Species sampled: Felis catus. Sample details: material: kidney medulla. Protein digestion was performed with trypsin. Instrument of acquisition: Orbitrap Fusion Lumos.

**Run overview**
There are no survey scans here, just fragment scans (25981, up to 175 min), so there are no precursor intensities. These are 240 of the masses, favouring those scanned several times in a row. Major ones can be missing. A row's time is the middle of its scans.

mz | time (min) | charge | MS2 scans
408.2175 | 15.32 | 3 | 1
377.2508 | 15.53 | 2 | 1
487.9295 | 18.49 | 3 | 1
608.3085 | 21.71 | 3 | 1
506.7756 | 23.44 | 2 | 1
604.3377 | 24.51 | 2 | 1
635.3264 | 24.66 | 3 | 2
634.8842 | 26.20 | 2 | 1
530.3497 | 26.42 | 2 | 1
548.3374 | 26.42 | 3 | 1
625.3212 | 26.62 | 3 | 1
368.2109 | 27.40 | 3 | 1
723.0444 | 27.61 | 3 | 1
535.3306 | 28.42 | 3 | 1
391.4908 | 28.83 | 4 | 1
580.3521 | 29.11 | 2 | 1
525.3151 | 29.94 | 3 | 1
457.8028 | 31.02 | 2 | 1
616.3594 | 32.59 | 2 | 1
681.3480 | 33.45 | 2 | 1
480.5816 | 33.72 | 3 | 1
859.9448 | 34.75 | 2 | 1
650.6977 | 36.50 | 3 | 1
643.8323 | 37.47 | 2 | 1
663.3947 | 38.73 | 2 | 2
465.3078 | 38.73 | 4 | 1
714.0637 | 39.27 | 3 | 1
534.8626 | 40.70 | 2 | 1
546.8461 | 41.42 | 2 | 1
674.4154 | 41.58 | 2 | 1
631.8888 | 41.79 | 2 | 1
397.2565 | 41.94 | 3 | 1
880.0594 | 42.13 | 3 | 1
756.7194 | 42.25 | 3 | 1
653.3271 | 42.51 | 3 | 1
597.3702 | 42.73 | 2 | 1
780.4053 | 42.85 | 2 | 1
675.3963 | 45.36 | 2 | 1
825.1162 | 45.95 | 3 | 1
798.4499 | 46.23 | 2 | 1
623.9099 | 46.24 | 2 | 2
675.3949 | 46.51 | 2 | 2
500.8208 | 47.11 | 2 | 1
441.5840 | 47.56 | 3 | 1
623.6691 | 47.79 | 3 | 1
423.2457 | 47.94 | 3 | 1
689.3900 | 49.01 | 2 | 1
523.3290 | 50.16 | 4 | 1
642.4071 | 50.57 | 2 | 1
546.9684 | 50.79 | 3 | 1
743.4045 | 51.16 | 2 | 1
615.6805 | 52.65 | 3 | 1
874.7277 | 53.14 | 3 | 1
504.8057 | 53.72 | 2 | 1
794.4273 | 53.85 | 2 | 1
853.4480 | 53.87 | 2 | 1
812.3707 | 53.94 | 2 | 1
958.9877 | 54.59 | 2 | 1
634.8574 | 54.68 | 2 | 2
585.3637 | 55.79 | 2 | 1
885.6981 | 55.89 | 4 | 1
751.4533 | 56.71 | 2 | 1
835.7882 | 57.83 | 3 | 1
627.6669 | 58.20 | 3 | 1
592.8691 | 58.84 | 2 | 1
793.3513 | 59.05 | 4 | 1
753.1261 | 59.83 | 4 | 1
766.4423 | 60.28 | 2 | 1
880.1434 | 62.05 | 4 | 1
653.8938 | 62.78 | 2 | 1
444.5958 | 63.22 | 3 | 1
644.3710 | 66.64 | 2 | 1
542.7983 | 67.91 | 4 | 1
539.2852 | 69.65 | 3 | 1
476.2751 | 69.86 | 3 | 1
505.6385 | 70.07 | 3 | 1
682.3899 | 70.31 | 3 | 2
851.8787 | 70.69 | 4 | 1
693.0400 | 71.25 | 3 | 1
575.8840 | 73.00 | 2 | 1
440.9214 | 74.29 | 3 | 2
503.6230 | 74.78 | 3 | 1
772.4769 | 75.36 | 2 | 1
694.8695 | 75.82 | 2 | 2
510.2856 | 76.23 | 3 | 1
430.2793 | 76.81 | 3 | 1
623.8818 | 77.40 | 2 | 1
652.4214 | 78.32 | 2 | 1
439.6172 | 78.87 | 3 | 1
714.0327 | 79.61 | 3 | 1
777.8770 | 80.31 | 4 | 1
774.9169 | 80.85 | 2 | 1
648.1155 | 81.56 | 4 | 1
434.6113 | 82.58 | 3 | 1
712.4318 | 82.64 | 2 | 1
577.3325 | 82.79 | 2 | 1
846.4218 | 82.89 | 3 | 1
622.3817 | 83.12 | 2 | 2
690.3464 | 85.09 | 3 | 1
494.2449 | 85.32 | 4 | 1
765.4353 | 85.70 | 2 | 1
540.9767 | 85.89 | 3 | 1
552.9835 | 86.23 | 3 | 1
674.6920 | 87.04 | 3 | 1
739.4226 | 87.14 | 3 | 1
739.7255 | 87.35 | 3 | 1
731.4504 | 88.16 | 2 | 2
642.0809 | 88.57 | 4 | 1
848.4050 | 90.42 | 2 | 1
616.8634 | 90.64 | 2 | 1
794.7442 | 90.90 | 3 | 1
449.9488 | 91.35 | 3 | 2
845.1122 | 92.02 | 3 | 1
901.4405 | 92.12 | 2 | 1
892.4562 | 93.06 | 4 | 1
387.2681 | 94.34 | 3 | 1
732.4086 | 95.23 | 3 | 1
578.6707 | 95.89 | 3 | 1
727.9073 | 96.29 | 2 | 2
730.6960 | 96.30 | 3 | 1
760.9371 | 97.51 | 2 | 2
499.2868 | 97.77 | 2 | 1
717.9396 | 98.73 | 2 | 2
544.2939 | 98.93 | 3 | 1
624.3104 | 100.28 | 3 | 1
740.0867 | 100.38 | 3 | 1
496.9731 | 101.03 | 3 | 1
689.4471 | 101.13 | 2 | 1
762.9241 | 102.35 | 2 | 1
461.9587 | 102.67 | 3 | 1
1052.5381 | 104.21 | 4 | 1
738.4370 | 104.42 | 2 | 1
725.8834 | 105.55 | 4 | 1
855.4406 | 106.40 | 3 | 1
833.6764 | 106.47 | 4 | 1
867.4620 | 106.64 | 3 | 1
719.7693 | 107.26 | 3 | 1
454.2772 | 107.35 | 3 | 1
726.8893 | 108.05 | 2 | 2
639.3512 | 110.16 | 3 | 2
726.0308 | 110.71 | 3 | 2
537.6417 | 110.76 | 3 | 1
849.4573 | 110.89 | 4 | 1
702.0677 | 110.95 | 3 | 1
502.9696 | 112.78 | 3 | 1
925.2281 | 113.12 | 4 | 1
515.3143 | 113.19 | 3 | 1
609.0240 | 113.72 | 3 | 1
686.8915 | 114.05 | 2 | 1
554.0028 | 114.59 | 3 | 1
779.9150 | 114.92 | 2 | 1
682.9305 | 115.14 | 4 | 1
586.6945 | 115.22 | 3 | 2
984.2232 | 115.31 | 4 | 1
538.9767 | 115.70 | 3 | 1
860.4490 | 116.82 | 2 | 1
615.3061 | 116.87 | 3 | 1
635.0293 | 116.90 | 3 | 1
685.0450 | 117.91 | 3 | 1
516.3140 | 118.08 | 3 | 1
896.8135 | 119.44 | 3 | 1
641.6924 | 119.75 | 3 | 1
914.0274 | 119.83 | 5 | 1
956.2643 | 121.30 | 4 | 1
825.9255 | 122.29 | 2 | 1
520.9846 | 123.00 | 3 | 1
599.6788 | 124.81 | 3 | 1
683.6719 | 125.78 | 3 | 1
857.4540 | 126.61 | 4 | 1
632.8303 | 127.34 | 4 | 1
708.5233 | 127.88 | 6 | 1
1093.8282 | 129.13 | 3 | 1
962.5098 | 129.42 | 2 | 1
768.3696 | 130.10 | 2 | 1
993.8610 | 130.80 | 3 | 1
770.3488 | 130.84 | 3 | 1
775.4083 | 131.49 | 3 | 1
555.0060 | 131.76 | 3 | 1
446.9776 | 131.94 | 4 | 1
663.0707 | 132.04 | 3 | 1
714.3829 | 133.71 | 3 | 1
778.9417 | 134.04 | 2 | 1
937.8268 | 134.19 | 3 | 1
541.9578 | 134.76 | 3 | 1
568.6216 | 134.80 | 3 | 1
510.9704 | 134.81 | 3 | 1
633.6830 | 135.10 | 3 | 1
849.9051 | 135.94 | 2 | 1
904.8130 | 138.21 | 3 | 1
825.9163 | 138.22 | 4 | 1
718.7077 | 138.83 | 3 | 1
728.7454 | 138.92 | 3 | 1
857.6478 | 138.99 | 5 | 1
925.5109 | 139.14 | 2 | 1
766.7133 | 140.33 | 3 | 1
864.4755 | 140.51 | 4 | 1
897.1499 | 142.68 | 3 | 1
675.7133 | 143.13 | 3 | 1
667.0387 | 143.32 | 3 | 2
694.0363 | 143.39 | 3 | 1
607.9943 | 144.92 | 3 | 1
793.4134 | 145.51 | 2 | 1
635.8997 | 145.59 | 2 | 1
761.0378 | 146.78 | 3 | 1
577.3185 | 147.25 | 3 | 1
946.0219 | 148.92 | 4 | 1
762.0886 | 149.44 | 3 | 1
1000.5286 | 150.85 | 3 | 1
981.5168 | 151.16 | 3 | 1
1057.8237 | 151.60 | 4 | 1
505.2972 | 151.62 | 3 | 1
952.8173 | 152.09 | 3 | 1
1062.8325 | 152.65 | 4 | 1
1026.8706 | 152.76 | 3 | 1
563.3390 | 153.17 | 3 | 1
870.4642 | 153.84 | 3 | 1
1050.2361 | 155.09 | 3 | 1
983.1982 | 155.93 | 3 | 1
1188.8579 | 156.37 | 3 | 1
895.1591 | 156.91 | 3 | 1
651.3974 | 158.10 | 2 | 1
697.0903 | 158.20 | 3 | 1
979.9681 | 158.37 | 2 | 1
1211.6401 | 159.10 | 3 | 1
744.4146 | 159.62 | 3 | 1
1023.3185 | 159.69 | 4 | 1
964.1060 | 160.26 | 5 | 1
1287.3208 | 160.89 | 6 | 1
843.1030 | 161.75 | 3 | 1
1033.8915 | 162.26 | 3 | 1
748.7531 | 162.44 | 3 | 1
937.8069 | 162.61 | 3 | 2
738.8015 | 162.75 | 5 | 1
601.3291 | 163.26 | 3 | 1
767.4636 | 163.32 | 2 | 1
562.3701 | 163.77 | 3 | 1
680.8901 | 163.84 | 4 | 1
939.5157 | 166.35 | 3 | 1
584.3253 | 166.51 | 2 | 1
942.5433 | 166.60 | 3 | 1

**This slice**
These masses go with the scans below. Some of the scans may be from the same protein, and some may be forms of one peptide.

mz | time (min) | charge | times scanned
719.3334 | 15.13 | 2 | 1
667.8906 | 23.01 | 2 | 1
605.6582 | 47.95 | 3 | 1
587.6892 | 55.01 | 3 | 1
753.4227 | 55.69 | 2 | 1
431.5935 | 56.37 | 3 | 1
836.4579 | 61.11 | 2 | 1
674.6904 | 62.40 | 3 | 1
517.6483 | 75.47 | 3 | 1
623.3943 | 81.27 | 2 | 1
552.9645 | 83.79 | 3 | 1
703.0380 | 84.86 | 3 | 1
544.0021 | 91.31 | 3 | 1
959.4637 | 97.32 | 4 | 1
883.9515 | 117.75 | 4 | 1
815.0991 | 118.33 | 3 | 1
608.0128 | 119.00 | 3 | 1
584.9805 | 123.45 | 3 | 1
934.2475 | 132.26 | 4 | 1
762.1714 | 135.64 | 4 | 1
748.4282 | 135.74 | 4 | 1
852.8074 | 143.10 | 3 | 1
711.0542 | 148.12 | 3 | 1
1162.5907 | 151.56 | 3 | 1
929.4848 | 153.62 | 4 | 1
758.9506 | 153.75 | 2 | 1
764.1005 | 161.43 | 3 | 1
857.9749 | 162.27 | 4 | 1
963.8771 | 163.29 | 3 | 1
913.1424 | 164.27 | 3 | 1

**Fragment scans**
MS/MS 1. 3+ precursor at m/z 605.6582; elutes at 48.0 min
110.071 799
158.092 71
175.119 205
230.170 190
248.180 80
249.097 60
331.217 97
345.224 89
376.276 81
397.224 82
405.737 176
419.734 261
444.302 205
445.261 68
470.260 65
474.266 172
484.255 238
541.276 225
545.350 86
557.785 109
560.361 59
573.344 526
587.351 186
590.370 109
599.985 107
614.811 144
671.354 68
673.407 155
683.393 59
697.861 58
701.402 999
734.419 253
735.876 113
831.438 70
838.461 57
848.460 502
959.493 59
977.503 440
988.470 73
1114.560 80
Assigned peaks: y1 +R 175.119, y3 +VA 345.224, y4 +E 474.266, y5 +I 587.351, y6 +F 734.419, y7 +N 848.460, y8 +E 977.503, y9 +H 1114.560, y9^2 557.785, b1 +[TMT6plex]-T 331.217, b2 +L 444.302, b3 +E 573.344, b4 +Q 701.402, b5 +H 838.461, b5^2 419.734, b6^2 +E 484.255, b7^2 +N 541.276, b8^2 +F 614.811, b9^2 +I 671.354, b10^2 +E 735.876, y1-NH3 158.092, y7-NH3 831.438, y8-H2O 959.493, b4-H2O 683.393, a3 545.350, a4 673.407, precursor-NH3^3 599.985, imm H 110.071, tag ion 230.170
Peptide call: [TMT6plex]-TLEQHENFIEVAR
Match confidence: 99%

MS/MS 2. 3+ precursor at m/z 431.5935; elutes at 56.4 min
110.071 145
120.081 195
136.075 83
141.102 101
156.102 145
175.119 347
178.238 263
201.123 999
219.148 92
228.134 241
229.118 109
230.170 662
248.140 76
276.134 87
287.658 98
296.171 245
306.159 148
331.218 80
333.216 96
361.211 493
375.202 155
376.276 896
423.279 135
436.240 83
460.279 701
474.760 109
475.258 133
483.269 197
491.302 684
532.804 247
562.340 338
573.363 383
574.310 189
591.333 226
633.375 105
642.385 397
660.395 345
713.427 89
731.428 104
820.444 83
Assigned peaks: y1 +K[TMT6plex] 376.276, y2 +D 491.302, y3 +A 562.340, y4 +A 633.375, b1 +[TMT6plex]-M 361.211, b2 +V 460.279, b3 +L 573.363, b4 +S 660.395, b5 +A 731.428, b4-H2O 642.385, b5-H2O 713.427, a1 333.216, internal-LS 201.123, tag ion 230.170
Peptide call: [TMT6plex]-MVLSAADK[TMT6plex]
Match confidence: 99%

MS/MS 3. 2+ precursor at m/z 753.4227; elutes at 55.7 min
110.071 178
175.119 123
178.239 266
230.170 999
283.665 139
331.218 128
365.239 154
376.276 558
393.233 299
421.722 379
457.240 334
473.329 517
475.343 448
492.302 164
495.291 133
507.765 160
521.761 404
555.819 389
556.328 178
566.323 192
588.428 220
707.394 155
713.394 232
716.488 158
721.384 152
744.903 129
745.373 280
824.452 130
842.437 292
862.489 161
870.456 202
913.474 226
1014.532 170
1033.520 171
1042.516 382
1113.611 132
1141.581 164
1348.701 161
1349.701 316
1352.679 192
Assigned peaks: y1 +K[TMT6plex] 376.276, y2 +P 473.329, y7 1113.611, b1 +[TMT6plex]-Y 393.233, b2 +V 492.302, b4 +SQ 707.394, b5 +Y 870.456, b6 +Y 1033.520, a1 365.239, tag ion 230.170
Peptide call: [TMT6plex]-YVSQYYPK[TMT6plex]
Match confidence: 99%

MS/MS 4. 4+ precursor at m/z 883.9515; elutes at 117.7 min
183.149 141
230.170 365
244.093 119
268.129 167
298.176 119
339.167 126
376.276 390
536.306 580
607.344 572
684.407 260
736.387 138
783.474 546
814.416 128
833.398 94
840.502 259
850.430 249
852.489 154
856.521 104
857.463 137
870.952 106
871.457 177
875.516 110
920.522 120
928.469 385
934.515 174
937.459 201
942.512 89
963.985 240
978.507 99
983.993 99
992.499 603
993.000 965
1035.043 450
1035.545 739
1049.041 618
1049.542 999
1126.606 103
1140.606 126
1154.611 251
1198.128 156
Assigned peaks: y1 +K[TMT6plex] 376.276, y2 +C[Carbamidomethyl] 536.306, y3 +A 607.344, y4 +E 736.387, y5 +N 850.430, y6 +S 937.459, b13^2 870.952, b14^2 +D 928.469, b15^2 +A 963.985, b16^2 +G 992.499, b17^2 +L 1049.041, y5-NH3 833.398, b3-H2O 268.129, b4-H2O 339.167, b16-NH3^2 983.993, internal-NE 244.093, internal-PLS 298.176, tag ion 230.170, b13^2 isotope 871.457, b16^2 isotope 993.000, b17^2 isotope 1049.542
Peptide call: [Acetyl]-AATAPLRDC[Carbamidomethyl]QAWK[TMT6plex]DAGLPLSTTSNEAC[Carbamidomethyl]K[TMT6plex]
Match confidence: 90%

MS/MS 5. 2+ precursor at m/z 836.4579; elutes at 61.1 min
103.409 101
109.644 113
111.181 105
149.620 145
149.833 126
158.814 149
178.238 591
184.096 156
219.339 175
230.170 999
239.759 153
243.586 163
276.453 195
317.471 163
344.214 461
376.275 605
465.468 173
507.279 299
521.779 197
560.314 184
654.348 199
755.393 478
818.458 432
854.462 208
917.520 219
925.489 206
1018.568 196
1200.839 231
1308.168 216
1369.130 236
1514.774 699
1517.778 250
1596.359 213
Assigned peaks: y1 +K[TMT6plex] 376.275, y5 818.458, y6 +V 917.520, y7 +T 1018.568, b1 +[TMT6plex]-N 344.214, b2 +Y 507.279, b3 +F 654.348, b4 +T 755.393, b5 +V 854.462, b6 +A 925.489, tag ion 230.170
Peptide call: [TMT6plex]-NYFTVAQNEK[TMT6plex]
Match confidence: 99%

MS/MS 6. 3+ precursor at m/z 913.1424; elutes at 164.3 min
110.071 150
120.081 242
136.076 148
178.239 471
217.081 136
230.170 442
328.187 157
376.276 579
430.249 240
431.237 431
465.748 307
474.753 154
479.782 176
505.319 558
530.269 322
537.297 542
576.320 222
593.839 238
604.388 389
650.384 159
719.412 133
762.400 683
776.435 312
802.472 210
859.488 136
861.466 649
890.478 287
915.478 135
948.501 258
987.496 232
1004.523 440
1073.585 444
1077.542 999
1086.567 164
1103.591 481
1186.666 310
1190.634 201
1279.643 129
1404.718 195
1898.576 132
Assigned peaks: y1 +K[TMT6plex] 376.276, y2 +E 505.319, y3 +V 604.388, y4 +D 719.412, y5 +G 776.435, y6 +N 890.478, y7 +N 1004.523, y8 +V 1103.591, b4 576.320, b5 +W 762.400, b6 +V 861.466, b7 +S 948.501, b8 +E 1077.542, b9 +I 1190.634, b11 +VD 1404.718, y7-NH3 987.496, y8-NH3 1086.567, internal-SE 217.081, internal-IVD 328.187, tag ion 230.170
Peptide call: [TMT6plex]-SGTTWVSEIVDMVVNNGDVEK[TMT6plex]
Match confidence: 99%

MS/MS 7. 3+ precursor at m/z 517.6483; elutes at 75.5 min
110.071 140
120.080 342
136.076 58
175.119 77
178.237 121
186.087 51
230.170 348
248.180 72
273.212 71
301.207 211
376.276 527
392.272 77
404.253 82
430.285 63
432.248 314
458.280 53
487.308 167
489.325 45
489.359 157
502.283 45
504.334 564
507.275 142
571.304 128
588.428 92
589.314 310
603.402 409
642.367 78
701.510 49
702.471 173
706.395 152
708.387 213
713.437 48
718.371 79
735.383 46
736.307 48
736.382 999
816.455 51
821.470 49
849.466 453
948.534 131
Assigned peaks: y1 +K[TMT6plex] 376.276, y2 +Q 504.334, y3 +V 603.402, y4 +V 702.471, b4 502.283, b5 +S 589.314, b6 +F 736.382, b7 +I 849.466, b8 +V 948.534, y2-NH3 487.308, b5-H2O 571.304, b6-H2O 718.371, a6 708.387, a7 821.470, imm F 120.080, tag ion 230.170
Peptide call: [TMT6plex]-GASGSFIVVQK[TMT6plex]
Match confidence: 98%

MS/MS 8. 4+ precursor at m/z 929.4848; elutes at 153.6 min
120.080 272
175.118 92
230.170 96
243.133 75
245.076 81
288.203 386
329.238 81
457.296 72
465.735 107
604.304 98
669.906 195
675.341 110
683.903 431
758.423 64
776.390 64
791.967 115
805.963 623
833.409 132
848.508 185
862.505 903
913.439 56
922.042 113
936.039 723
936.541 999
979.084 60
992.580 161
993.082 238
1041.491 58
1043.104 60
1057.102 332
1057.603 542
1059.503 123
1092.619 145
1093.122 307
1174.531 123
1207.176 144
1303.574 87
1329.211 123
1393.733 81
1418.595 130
Assigned peaks: y1 +R 175.118, y2 +L 288.203, y5 +NSD 604.304, y6 +A 675.341, y7 +T 776.390, y8 +G 833.409, y9^2 +P 465.735, y10 +E 1059.503, y11 +D 1174.531, y12 +E 1303.574, y13 +D 1418.595, b1 +[TMT6plex]-V 329.238, b2 +Q 457.296, b11^2 683.903, b13^2 +PF 805.963, b14^2 +L 862.505, b15^2 +F 936.039, b16^2 +L 992.580, b17^2 +E 1057.102, b18^2 +A 1092.619, y9-NH3 913.439, y10-H2O 1041.491, internal-LE 243.133, internal-DE 245.076, imm F 120.080, tag ion 230.170, b15^2 isotope 936.541, b16^2 isotope 993.082, b17^2 isotope 1057.603, b18^2 isotope 1093.122
Peptide call: [TMT6plex]-VQLSQGTRPGIPFLFLEALDEDEPGTANSDLR
Match confidence: 99%

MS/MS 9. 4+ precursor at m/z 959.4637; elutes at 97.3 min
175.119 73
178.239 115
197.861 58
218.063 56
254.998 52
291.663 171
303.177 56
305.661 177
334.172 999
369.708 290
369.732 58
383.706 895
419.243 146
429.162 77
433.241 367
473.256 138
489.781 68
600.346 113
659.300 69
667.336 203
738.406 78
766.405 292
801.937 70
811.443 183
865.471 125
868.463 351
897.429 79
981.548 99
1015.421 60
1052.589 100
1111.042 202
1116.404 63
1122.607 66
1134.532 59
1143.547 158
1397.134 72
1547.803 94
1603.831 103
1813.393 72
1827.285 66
Assigned peaks: y1 +R 175.119, y2 +Q 303.177, y5 +PTV 600.346, y7 +PN 811.443, y8 +G 868.463, y9 +L 981.548, y10 +A 1052.589, y15 1603.831, b2 +[TMT6plex]-QD 473.256, b3^2 +H 305.661, b4 +G 667.336, b4^2 334.172, b5 +V 766.405, b5^2 383.706, b6 +V 865.471, b6^2 433.241, b7^2 +I 489.781, b9 +SG 1122.607, y22-NH3^2 1134.532, a5 738.406, internal-PSED 429.162
Peptide call: [TMT6plex]-QDHGVVISGPSEDPDM[Oxidation]AGGHGPYSFALGPNPTVQR
Match confidence: 90%

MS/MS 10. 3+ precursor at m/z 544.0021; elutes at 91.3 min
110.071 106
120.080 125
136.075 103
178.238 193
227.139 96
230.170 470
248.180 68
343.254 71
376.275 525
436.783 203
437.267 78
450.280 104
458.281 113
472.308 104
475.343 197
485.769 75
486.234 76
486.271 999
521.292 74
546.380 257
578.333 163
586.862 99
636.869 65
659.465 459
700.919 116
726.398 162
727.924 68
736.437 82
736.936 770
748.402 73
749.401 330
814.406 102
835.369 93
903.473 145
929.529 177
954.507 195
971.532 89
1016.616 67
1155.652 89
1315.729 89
Assigned peaks: y1 +K[TMT6plex] 376.275, y2 +V 475.343, y3 +A 546.380, y4 +L 659.465, y7 +ELD 1016.616, y8^2 +R 586.862, b1 +[TMT6plex]-L 343.254, b2 +D 458.281, b6 971.532, b6^2 486.271, b8 +LA 1155.652, b8^2 578.333, b4-NH3 726.398, b6-NH3 954.507, tag ion 230.170
Peptide call: [TMT6plex]-LDRELDLAVK[TMT6plex]
Match confidence: 99%

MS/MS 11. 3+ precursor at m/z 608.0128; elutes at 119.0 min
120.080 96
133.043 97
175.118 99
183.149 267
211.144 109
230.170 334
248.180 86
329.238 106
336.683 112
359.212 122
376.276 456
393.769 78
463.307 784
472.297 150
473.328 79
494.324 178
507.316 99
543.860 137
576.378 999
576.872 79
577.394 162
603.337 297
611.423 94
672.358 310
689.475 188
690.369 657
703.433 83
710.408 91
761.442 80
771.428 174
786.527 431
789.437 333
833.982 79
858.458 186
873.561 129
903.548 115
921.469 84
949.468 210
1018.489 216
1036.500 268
Assigned peaks: y1 +K[TMT6plex] 376.276, y2 +S 463.307, y4 +II 689.475, y5 +P 786.527, y5^2 393.769, y6 +S 873.561, b1 +[TMT6plex]-E 359.212, b2 +L 472.297, b3 +M 603.337, b4 +S 690.369, b5 +V 789.437, b6 +C[Carbamidomethyl] 949.468, b7 +S 1036.500, b4-H2O 672.358, b5-H2O 771.428, b7-H2O 1018.489, a5 761.442, a6 921.469, internal-PI-CO 183.149, internal-PI 211.144, imm C(cam) 133.043, tag ion 230.170
Peptide call: [TMT6plex]-ELMSVC[Carbamidomethyl]SPIISK[TMT6plex]
Match confidence: 99%

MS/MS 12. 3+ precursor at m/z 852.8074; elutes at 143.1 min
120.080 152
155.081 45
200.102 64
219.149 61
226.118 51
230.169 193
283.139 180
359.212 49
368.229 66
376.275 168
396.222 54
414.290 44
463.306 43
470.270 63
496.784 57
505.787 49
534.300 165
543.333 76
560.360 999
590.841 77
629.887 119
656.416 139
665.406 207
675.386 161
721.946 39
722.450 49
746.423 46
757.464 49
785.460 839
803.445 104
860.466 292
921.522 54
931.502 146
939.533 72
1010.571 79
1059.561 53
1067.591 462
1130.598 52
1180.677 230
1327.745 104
Assigned peaks: y1 +K[TMT6plex] 376.275, y2 +S 463.306, y3 +P 560.360, y4 +D 675.386, y5 +A 746.423, y6 +G 803.445, y7 +G 860.466, y8 +A 931.502, y9 +Q 1059.561, y10 +A 1130.598, b2 +[TMT6plex]-AL 414.290, b3 +E 543.333, b4 +L 656.416, b5 +E 785.460, b7 +PG 939.533, b8 +A 1010.571, b9 +G 1067.591, b10 +L 1180.677, b11 +F 1327.745, b7-H2O 921.522, a5 757.464, internal-PG 155.081, internal-AQ 200.102, internal-PGA 226.118, internal-PGAG 283.139, internal-PGAGL 396.222, imm F 120.080, tag ion 230.169
Peptide call: [TMT6plex]-ALELEPGAGLFVAQAGGADPSK[TMT6plex]
Match confidence: 99%

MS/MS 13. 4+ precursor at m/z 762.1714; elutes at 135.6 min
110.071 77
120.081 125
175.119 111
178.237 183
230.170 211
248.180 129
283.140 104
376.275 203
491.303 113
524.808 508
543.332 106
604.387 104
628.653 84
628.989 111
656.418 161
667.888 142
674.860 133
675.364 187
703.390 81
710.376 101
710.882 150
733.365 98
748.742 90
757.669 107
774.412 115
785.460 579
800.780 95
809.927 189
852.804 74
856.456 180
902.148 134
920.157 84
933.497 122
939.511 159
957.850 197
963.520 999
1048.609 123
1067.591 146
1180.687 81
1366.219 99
Assigned peaks: y1 +R 175.119, y7 1048.609, y7^2 524.808, y11^2 674.860, y12^2 +A 710.376, y13^2 +Q 774.412, y14^2 +A 809.927, b3 +[TMT6plex]-ALE 543.332, b4 +L 656.418, b5 +E 785.460, b9 1067.591, precursor-NH3^4 757.669, internal-PGAG 283.140, imm F 120.081, tag ion 230.170, y11^2 isotope 675.364, y12^2 isotope 710.882
Peptide call: [TMT6plex]-ALELEPGAGLFVAQAGGADPSK[TMT6plex]FQGR as its M+1 isotope
Match confidence: 90%

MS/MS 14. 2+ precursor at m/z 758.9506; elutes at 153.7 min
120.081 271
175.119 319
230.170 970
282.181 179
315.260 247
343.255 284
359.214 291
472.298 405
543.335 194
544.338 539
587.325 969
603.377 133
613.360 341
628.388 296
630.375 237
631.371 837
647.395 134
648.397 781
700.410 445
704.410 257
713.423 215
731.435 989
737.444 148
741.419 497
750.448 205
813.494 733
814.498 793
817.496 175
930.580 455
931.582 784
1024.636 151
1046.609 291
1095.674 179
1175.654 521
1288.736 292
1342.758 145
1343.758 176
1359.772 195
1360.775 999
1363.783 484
Assigned peaks: y1 +R 175.119, y6 704.410, y7 +L 817.496, y8 +I 930.580, b1 +[TMT6plex]-L 343.255, b2 +E 472.298, b3 +D 587.325, b4 +I 700.410, b5 +L 813.494, a1 315.260, internal-PLA 282.181, imm F 120.081, tag ion 230.170
Peptide call: [TMT6plex]-LEDILPLAFTR
Match confidence: 99%

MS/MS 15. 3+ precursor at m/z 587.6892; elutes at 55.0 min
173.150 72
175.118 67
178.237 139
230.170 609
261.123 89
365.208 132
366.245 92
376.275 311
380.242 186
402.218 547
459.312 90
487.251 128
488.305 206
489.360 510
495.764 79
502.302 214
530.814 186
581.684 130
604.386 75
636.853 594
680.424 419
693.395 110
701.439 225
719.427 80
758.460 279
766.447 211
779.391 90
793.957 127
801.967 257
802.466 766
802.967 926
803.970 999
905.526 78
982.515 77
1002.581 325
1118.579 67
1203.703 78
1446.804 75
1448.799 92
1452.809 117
Assigned peaks: y1 +K[TMT6plex] 376.275, y2 +L 489.360, y3 +D 604.386, y4 +P 701.439, y5 +G 758.460, y6 +F 905.526, y7 +P 1002.581, y8^2 +K[TMT6plex] 680.424, b2 +[TMT6plex]-GD 402.218, b3^2 +K[TMT6plex] 380.242, b5^2 +PF 502.302, b6^2 +G 530.814, b8^2 +PD 636.853, b9^2 +L 693.395, precursor-H2O^3 581.684, tag ion 230.170
Peptide call: [TMT6plex]-GDK[TMT6plex]PFGPDLK[TMT6plex]
Match confidence: 99%

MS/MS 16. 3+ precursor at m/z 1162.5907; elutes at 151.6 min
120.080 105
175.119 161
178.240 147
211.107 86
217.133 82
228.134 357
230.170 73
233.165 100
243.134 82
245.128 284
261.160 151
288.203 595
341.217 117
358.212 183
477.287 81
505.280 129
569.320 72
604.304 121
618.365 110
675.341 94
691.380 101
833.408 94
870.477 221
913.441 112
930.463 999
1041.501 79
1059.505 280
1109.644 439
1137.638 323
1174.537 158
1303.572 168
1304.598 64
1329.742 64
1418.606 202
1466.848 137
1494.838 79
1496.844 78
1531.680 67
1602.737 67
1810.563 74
Compared with scan 8, the neutral mass is about 229.16 Da lighter. Recurring here: that scan's y2, y5, y6, y8, y10, y11, y12 and y13. Shifted by that mass, divided by the ion's charge: that scan's b2 to 228.134, b11^2 to 569.320, b13^2 to 691.380.
Assigned peaks: y1 +R 175.119, y2 +L 288.203, y5 +NSD 604.304, y6 +A 675.341, y8 +GT 833.408, y9 +P 930.463, y10 +E 1059.505, y11 +D 1174.537, y12 +E 1303.572, y13 +D 1418.606, y14 +L 1531.680, b2 +VQ 228.134, b3 +L 341.217, b8 870.477, b11 +PGI 1137.638, b11^2 569.320, b13^2 +PF 691.380, b14 +L 1494.838, y9-NH3 913.441, y10-H2O 1041.501, b2-NH3 211.107, a11 1109.644, a14 1466.848, internal-PF-CO 217.133, internal-FL-CO 233.165, internal-LE 243.134, internal-PF 245.128, internal-FL 261.160, internal-IPF 358.212, internal-PFLF 505.280, internal-PFLFL 618.365, imm F 120.080
Peptide call: VQLSQGTRPGIPFLFLEALDEDEPGTANSDLR
Match confidence: 99%

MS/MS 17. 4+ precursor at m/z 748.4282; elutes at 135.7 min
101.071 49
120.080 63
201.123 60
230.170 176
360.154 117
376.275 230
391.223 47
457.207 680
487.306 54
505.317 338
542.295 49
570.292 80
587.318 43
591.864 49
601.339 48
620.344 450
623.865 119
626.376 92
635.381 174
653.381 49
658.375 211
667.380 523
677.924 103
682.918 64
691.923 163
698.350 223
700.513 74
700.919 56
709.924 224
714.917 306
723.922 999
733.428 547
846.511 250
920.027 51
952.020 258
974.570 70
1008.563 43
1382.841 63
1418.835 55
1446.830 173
Assigned peaks: no ion series assigned
Peptide call: not identified
Several fragments fit a peptide of similar m/z: [TMT6plex]-IK[TMT6plex]PGSM[Oxidation]GTSIPPFDIQIIDEK[TMT6plex] (4+), giving y1 376.275, y2 505.317, y3 620.344, b2 700.513, y4 733.428, y5 846.511, y6 974.570, b10 1446.830

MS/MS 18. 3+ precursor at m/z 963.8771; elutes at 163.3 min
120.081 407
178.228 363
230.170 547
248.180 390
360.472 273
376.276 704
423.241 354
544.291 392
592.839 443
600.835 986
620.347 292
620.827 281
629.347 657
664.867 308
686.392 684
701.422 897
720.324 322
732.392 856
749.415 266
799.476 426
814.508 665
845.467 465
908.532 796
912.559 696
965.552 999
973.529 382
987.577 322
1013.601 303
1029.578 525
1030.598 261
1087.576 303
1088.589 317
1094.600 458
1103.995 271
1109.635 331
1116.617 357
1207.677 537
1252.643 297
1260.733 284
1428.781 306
Assigned peaks: y9 908.532, y10 +G 965.552, y11 +E 1094.600, y12 +L 1207.677, b6 732.392, b7 +L 845.467, b8 +Q 973.529, b9 +N 1087.576, tag ion 230.170, b9 isotope 1088.589
Peptide call: [TMT6plex]-GMGSGLLQNLGAAVAILEGPGPVQGVVR
Match confidence: 90%

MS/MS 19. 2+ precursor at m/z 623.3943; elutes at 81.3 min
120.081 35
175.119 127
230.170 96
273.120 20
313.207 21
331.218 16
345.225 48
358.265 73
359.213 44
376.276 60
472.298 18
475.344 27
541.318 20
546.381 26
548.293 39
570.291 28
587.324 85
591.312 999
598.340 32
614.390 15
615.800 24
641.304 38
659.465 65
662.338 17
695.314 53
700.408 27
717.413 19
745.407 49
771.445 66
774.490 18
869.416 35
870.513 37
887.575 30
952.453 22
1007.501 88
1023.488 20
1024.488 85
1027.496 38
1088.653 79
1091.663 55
Against scan 10, this peptide measures about 384.21 Da lighter. The peaks in common include scan 10's y1, y2, y3 and y4. Moved by the same mass: that scan's b6 to 587.324 (b3 here), b8 to 771.445 (b5 here).
Assigned peaks: y1 +K[TMT6plex] 376.276, y2 +V 475.344, y3 +A 546.381, y4 +L 659.465, y5 +D 774.490, y6 +L 887.575, b1 +[TMT6plex]-E 359.213, b2 +L 472.298, b3 +D 587.324, b4 +L 700.408, b5 +A 771.445, b6 +V 870.513, y1-H2O 358.265, a1 331.218, precursor-H2O^2 614.390, tag ion 230.170
Peptide call: [TMT6plex]-ELDLAVK[TMT6plex]
Match confidence: 99%

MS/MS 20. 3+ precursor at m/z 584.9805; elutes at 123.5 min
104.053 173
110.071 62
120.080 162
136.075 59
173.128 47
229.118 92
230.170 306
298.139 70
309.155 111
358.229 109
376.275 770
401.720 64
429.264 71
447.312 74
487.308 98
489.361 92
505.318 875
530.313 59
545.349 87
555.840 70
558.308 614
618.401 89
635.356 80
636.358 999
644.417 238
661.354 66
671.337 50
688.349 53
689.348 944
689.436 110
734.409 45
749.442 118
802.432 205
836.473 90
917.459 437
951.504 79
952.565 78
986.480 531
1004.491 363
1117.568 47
Assigned peaks: y1 +K[TMT6plex] 376.275, y2 +E 505.318, y3 +M 636.358, y4 +L 749.442, y5 +S 836.473, y6 +D 951.504, b1 +[TMT6plex]-Q 358.229, b2 +A 429.264, b3 +E 558.308, b4 +M 689.348, b5 +L 802.432, b6 +D 917.459, b7 +S 1004.491, b8 +L 1117.568, y2-H2O 487.308, b4-H2O 671.337, b7-H2O 986.480, a3 530.313, a4 661.354, internal-LD 229.118, imm M 104.053, tag ion 230.170
Peptide call: [TMT6plex]-QAEMLDSLMEK[TMT6plex]
Match confidence: 99%
Likely co-fragmented peptide: [TMT6plex]-LTTVPPNIAELK[TMT6plex] (3+), giving y2 489.361, b3 545.349, y3 618.401, b4 644.417, y4 689.436, b7 952.565

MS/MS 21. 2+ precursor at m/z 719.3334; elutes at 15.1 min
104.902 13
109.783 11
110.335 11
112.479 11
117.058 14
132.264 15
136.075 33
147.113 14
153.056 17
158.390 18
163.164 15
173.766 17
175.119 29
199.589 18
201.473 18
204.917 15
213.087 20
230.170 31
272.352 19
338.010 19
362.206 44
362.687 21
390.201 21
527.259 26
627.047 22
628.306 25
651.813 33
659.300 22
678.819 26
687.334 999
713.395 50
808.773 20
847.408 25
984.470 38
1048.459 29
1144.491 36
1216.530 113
Assigned peaks: y1 +R 175.119, y8 1048.459, b1 +[TMT6plex]-C[Carbamidomethyl] 390.201, b2 +H 527.259, b3 +T 628.306, y7-CH4SO 847.408, y8-CH4SO 984.470, b7-H2O 1144.491, a1 362.206, precursor-CH4SO^2 687.334, tag ion 230.170
Peptide call: [TMT6plex]-C[Carbamidomethyl]HTIM[Oxidation]NC[Carbamidomethyl]TR
Match confidence: 90%

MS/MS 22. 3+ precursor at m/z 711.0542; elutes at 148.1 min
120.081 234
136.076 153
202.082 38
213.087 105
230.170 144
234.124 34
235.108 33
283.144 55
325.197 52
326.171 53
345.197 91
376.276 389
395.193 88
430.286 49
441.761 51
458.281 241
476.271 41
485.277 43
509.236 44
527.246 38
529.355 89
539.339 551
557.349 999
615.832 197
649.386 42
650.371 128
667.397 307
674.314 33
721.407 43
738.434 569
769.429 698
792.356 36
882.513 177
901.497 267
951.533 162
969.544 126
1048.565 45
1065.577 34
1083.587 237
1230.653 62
Assigned peaks: y1 +K[TMT6plex] 376.276, y2 +Y 539.339, y3 +Q 667.397, y4 +A 738.434, y5 +Y 901.497, y6 +F 1048.565, b1 +[TMT6plex]-D 345.197, b2 +L 458.281, b3 +V 557.349, b5 +PD 769.429, b6 +L 882.513, b7 +S 969.544, b8 +N 1083.587, b9 +F 1230.653, y3-H2O 649.386, y3-NH3 650.371, y4-NH3 721.407, b7-H2O 951.533, b8-H2O 1065.577, a2 430.286, a3 529.355, internal-SN 202.082, internal-PD 213.087, internal-YA 235.108, internal-PDL 326.171, internal-PDLSN 527.246, internal-PDLSNF 674.314, imm F 120.081, imm Y 136.076, tag ion 230.170
Peptide call: [TMT6plex]-DLVPDLSNFYAQYK[TMT6plex]
Match confidence: 99%

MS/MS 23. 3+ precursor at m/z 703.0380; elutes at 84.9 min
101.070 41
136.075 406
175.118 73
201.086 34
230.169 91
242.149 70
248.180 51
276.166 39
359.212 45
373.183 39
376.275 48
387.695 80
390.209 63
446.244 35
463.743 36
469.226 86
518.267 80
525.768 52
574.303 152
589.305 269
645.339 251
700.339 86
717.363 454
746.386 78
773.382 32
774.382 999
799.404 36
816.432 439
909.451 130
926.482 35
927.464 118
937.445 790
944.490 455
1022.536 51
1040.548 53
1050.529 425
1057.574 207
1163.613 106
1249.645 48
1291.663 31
Assigned peaks: y1 +R 175.118, y2 +T 276.166, y3 +N 390.209, y4 +Q 518.267, y5 +A 589.305, y6 +Q 717.363, y7 +V 816.432, y8 +Q 944.490, y9 +L 1057.574, b1 +[TMT6plex]-E 359.212, b2 +S 446.244, b3 +Q 574.303, b4 +A 645.339, b5 +E 774.382, b6 +Y 937.445, b7 +L 1050.529, b8 +L 1163.613, b9 +Q 1291.663, y3-NH3 373.183, y6-NH3 700.339, y7-NH3 799.404, y8-H2O 926.482, y8-NH3 927.464, y8-H2O^2 463.743, y9-NH3 1040.548, a5 746.386, a6 909.451, a7 1022.536, internal-AE 201.086, internal-LQ 242.149, imm Q 101.070, imm Y 136.075, tag ion 230.169
Peptide call: [TMT6plex]-ESQAEYLLQVQAQNTR
Match confidence: 99%

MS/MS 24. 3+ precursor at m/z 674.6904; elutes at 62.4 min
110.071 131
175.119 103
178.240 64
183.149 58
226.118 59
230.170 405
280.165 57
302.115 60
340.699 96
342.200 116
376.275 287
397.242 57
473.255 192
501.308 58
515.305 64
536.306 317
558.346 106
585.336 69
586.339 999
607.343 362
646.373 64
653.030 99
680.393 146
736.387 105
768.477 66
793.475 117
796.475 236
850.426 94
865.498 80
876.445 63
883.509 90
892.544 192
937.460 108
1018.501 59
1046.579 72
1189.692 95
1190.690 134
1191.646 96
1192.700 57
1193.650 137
Compared with scan 4, the neutral mass is about 1510.73 Da lighter. Recurring here: that scan's y1, y2, y3, y4, y5 and y6.
Assigned peaks: y1 +K[TMT6plex] 376.275, y2 +C[Carbamidomethyl] 536.306, y3 +A 607.343, y4 +E 736.387, y5 +N 850.426, y6 +S 937.460, b3 +[TMT6plex]-DAG 473.255, b4 +L 586.339, b6 +PL 796.475, b7 +S 883.509, b7-H2O 865.498, a4 558.346, a6 768.477, tag ion 230.170
Peptide call: [TMT6plex]-DAGLPLSTTSNEAC[Carbamidomethyl]K[TMT6plex]
Match confidence: 99%

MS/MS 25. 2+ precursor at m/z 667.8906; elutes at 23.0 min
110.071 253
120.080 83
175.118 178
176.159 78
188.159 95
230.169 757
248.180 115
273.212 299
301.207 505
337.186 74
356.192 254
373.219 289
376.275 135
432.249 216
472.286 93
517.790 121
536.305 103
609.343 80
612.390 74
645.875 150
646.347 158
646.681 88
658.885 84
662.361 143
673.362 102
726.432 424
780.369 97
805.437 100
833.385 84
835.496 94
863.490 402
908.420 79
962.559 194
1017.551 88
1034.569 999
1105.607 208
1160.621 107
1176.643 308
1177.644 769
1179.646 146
Assigned peaks: y1 +R 175.118, y3 +PT 373.219, y4 +V 472.286, y5 +H 609.343, y9 1034.569, y9^2 517.790, b1 +[TMT6plex]-A 301.207, b4 +PTL 612.390, b5 +N 726.432, b6 +H 863.490, b6^2 432.249, b7 +V 962.559, y3-NH3 356.192, y9-NH3 1017.551, a1 273.212, a6 835.496, precursor-H2O^2 658.885, internal-PTLNHV 662.361, imm H 110.071, tag ion 230.169
Peptide call: [TMT6plex]-APTLNHVPTR
Match confidence: 99%

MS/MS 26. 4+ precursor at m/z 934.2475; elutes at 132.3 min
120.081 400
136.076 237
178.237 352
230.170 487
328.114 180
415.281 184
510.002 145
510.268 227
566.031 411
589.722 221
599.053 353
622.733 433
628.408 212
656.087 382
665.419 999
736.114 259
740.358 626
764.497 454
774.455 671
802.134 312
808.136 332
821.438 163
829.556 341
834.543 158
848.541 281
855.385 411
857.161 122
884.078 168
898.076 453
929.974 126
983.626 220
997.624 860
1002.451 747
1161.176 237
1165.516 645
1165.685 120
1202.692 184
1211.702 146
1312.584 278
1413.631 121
Assigned peaks: y4 510.268, y6 +TE 740.358, y7 +D 855.385, y8 +F 1002.451, y9 +Y 1165.516, y10 +F 1312.584, y11 +T 1413.631, b3 +[TMT6plex]-EIK[TMT6plex] 829.556, b3^2 415.281, b7^2 764.497, b7^3 510.002, b9^2 +PA 848.541, b9^3 566.031, b10^2 +V 898.076, b10^3 599.053, b11^3 +A 622.733, b12^2 +Q 997.624, b12^3 665.419, b14^3 +PD 736.114, b15^2 +D 1161.176, b15^3 774.455, b16^2 +T 1211.702, b16^3 808.136, b17^3 +F 857.161, b16-H2O^2 1202.692, internal-PDD 328.114, imm F 120.081, imm Y 136.076, tag ion 230.170
Peptide call: [TMT6plex]-EIK[TMT6plex]PPFK[TMT6plex]PAVAQPDDTFYFDTEFTSR
Match confidence: 99%

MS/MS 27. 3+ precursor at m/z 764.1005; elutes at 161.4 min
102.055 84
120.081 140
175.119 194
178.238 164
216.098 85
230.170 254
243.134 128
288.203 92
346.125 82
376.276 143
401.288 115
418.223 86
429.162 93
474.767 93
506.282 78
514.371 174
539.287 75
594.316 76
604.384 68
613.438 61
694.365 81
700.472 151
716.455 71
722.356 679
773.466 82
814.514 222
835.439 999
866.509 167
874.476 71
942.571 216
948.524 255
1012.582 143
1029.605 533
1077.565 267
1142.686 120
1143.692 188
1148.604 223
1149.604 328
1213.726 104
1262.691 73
Assigned peaks: y1 +R 175.119, y2 +I 288.203, y3 +I 401.288, y4 +I 514.371, y5 +V 613.438, y6 +S 700.472, y7 +N 814.514, y8 +Q 942.571, y9 +S 1029.605, y10 +I 1142.686, y11 +A 1213.726, b2 +[TMT6plex]-FE 506.282, b4 +SE 722.356, b5 +I 835.439, b6 +L 948.524, b7 +E 1077.565, b8 +A 1148.604, y9-NH3 1012.582, a4 694.365, internal-SQ 216.098, internal-EI 243.134, internal-ESE 346.125, imm E 102.055, imm F 120.081, tag ion 230.170
Peptide call: [TMT6plex]-FESEILEAISQNSVIIIR
Match confidence: 99%

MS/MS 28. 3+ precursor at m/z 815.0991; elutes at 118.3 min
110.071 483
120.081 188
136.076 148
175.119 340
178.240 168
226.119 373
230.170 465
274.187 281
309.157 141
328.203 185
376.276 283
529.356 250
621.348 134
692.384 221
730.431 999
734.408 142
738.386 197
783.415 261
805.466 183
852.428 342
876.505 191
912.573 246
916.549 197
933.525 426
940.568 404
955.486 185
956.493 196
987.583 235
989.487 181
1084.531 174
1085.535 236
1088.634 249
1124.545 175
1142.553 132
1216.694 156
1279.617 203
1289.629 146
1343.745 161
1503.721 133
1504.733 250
Assigned peaks: y1 +R 175.119, y2 +V 274.187, y7 955.486, y8 +E 1084.531, y12 1503.721, b3 +[TMT6plex]-SVL 529.356, b6 +SGG 730.431, b8 +PL 940.568, a8 912.573, imm H 110.071, imm F 120.081, imm Y 136.076, tag ion 230.170, y7 isotope 956.493
Peptide call: [TMT6plex]-SVLSGGPLPQGHEFELYEVR
Match confidence: 90%

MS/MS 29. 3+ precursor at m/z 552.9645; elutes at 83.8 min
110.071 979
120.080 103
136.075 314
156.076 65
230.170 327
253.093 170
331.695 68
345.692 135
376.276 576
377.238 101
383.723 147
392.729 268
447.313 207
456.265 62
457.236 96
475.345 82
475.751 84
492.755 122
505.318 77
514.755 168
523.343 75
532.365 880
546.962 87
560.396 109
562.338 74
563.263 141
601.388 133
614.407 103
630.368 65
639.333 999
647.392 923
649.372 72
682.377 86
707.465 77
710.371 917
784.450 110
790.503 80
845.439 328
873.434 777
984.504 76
Assigned peaks: y1 +K[TMT6plex] 376.276, y2 +V 475.345, y3 +G 532.365, y4 +N[Deamidated] 647.392, y5 +H 784.450, y5^2 392.729, b1 +[TMT6plex]-F 377.238, b3 +FD 639.333, b4 +A 710.371, b5 +Y 873.434, b7^2 +HN[Deamidated] 563.263, y4-NH3 630.368, a4 682.377, a5 845.439, precursor-H2O^3 546.962, internal-HN[Deamidated] 253.093, imm H 110.071, imm F 120.080, imm Y 136.075, tag ion 230.170
Peptide call: [TMT6plex]-FFDAYHN[Deamidated]GVK[TMT6plex]
Match confidence: 99%

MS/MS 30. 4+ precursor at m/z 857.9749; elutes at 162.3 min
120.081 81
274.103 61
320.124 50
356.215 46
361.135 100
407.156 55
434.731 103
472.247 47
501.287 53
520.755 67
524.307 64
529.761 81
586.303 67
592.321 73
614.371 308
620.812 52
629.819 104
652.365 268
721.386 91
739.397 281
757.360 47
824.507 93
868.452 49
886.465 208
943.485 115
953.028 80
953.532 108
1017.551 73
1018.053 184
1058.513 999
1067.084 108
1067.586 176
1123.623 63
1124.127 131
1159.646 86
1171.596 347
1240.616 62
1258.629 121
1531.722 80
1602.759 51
Assigned peaks: y17^2 953.028, y18^2 +E 1017.551, y19^2 +V 1067.084, y20^2 +L 1123.623, b3 +[TMT6plex]-DVG 501.287, b4 +L 614.371, b6 +PL 824.507, y17^2 isotope 953.532, y19^2 isotope 1067.586, y20^2 isotope 1124.127
Peptide call: [TMT6plex]-DVGLPLC[Carbamidomethyl]QALVEAENGNPDRVVELLLPIR
Match confidence: 90%

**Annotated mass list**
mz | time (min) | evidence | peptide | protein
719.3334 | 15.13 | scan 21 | [TMT6plex]-C[Carbamidomethyl]HTIM[Oxidation]NC[Carbamidomethyl]TR | SDHB
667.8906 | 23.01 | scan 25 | [TMT6plex]-APTLNHVPTR | CDH16
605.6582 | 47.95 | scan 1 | [TMT6plex]-TLEQHENFIEVAR | ANK1
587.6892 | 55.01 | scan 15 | [TMT6plex]-GDK[TMT6plex]PFGPDLK[TMT6plex] | SERPINF2
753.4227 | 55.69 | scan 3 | [TMT6plex]-YVSQYYPK[TMT6plex] | HP1BP3
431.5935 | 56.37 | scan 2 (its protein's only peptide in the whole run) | [TMT6plex]-MVLSAADK[TMT6plex] | HBQ1 (or a close relative) (rests on one peptide)
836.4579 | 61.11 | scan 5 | [TMT6plex]-NYFTVAQNEK[TMT6plex] | SULT1B1
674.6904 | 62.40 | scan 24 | [TMT6plex]-DAGLPLSTTSNEAC[Carbamidomethyl]K[TMT6plex] | TTC38
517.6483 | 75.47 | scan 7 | [TMT6plex]-GASGSFIVVQK[TMT6plex] | HP1BP3
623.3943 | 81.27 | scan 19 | [TMT6plex]-ELDLAVK[TMT6plex] | TTC38
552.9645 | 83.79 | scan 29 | [TMT6plex]-FFDAYHN[Deamidated]GVK[TMT6plex] | HSD17B6
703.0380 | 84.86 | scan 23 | [TMT6plex]-ESQAEYLLQVQAQNTR | CDH16
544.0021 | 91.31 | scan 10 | [TMT6plex]-LDRELDLAVK[TMT6plex] | TTC38
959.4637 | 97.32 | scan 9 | [TMT6plex]-QDHGVVISGPSEDPDM[Oxidation]AGGHGPYSFALGPNPTVQR | CDH16
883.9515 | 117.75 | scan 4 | [Acetyl]-AATAPLRDC[Carbamidomethyl]QAWK[TMT6plex]DAGLPLSTTSNEAC[Carbamidomethyl]K[TMT6plex] | TTC38
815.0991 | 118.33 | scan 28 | [TMT6plex]-SVLSGGPLPQGHEFELYEVR | PISD
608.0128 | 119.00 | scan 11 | [TMT6plex]-ELMSVC[Carbamidomethyl]SPIISK[TMT6plex] | HSPA4
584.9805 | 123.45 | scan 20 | [TMT6plex]-QAEMLDSLMEK[TMT6plex] | AK2
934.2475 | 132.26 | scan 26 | [TMT6plex]-EIK[TMT6plex]PPFK[TMT6plex]PAVAQPDDTFYFDTEFTSR | RPS6KA1
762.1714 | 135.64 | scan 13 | [TMT6plex]-ALELEPGAGLFVAQAGGADPSK[TMT6plex]FQGR as its M+1 isotope | COL18A1
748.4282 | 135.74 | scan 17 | unlabelled | -
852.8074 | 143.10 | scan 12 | [TMT6plex]-ALELEPGAGLFVAQAGGADPSK[TMT6plex] | COL18A1
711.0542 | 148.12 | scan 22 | [TMT6plex]-DLVPDLSNFYAQYK[TMT6plex] | SDHB
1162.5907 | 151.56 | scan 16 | VQLSQGTRPGIPFLFLEALDEDEPGTANSDLR | CDH16
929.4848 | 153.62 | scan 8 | [TMT6plex]-VQLSQGTRPGIPFLFLEALDEDEPGTANSDLR | CDH16
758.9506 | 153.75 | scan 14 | [TMT6plex]-LEDILPLAFTR | HP1BP3
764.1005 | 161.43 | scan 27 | [TMT6plex]-FESEILEAISQNSVIIIR | DHX9
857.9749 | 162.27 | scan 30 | [TMT6plex]-DVGLPLC[Carbamidomethyl]QALVEAENGNPDRVVELLLPIR | TTC38
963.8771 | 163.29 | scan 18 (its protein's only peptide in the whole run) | [TMT6plex]-GMGSGLLQNLGAAVAILEGPGPVQGVVR | CCS (rests on one peptide)
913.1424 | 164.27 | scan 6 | [TMT6plex]-SGTTWVSEIVDMVVNNGDVEK[TMT6plex] | SULT1B1

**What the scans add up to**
- Scans 3, 7 and 14: 3 peptides of Heterochromatin protein 1-binding protein 3 (HP1BP3, A0ABI8A7Z1). These scans cover residues 223-233, 259-269 and 284-291 of its 553 residues.
- Scans 4, 10, 19, 24 and 30: 5 peptides of Tetratricopeptide repeat protein 38 (TTC38, A0ABI8A2M0). These scans cover residues 2-29, 85-94 and 334-362 of its 429 residues.
- Scans 5 and 6: 2 peptides of Sulfotransferase (SULT1B1, M3W895). These scans cover residues 49-69 and 267-276 of its 296 residues.
- Scans 8, 9, 16, 23 and 25: 4 peptides of Cadherin domain-containing protein (CDH16, A0ABI7W4K3). These scans cover residues 133-164, 297-312, 664-673 and 680-714 of its 829 residues.
- Scans 12 and 13: 2 peptides of Thrombospondin-like N-terminal domain-containing protein (COL18A1, A0ABI7ZPG2). These scans cover residues 380-405 of its 1492 residues.
- Scans 21 and 22: 2 peptides of Succinate dehydrogenase [ubiquinone] iron-sulfur subunit, mitochondrial (SDHB, A0ABI7ZAK4). These scans cover residues 139-152 and 244-252 of its 296 residues.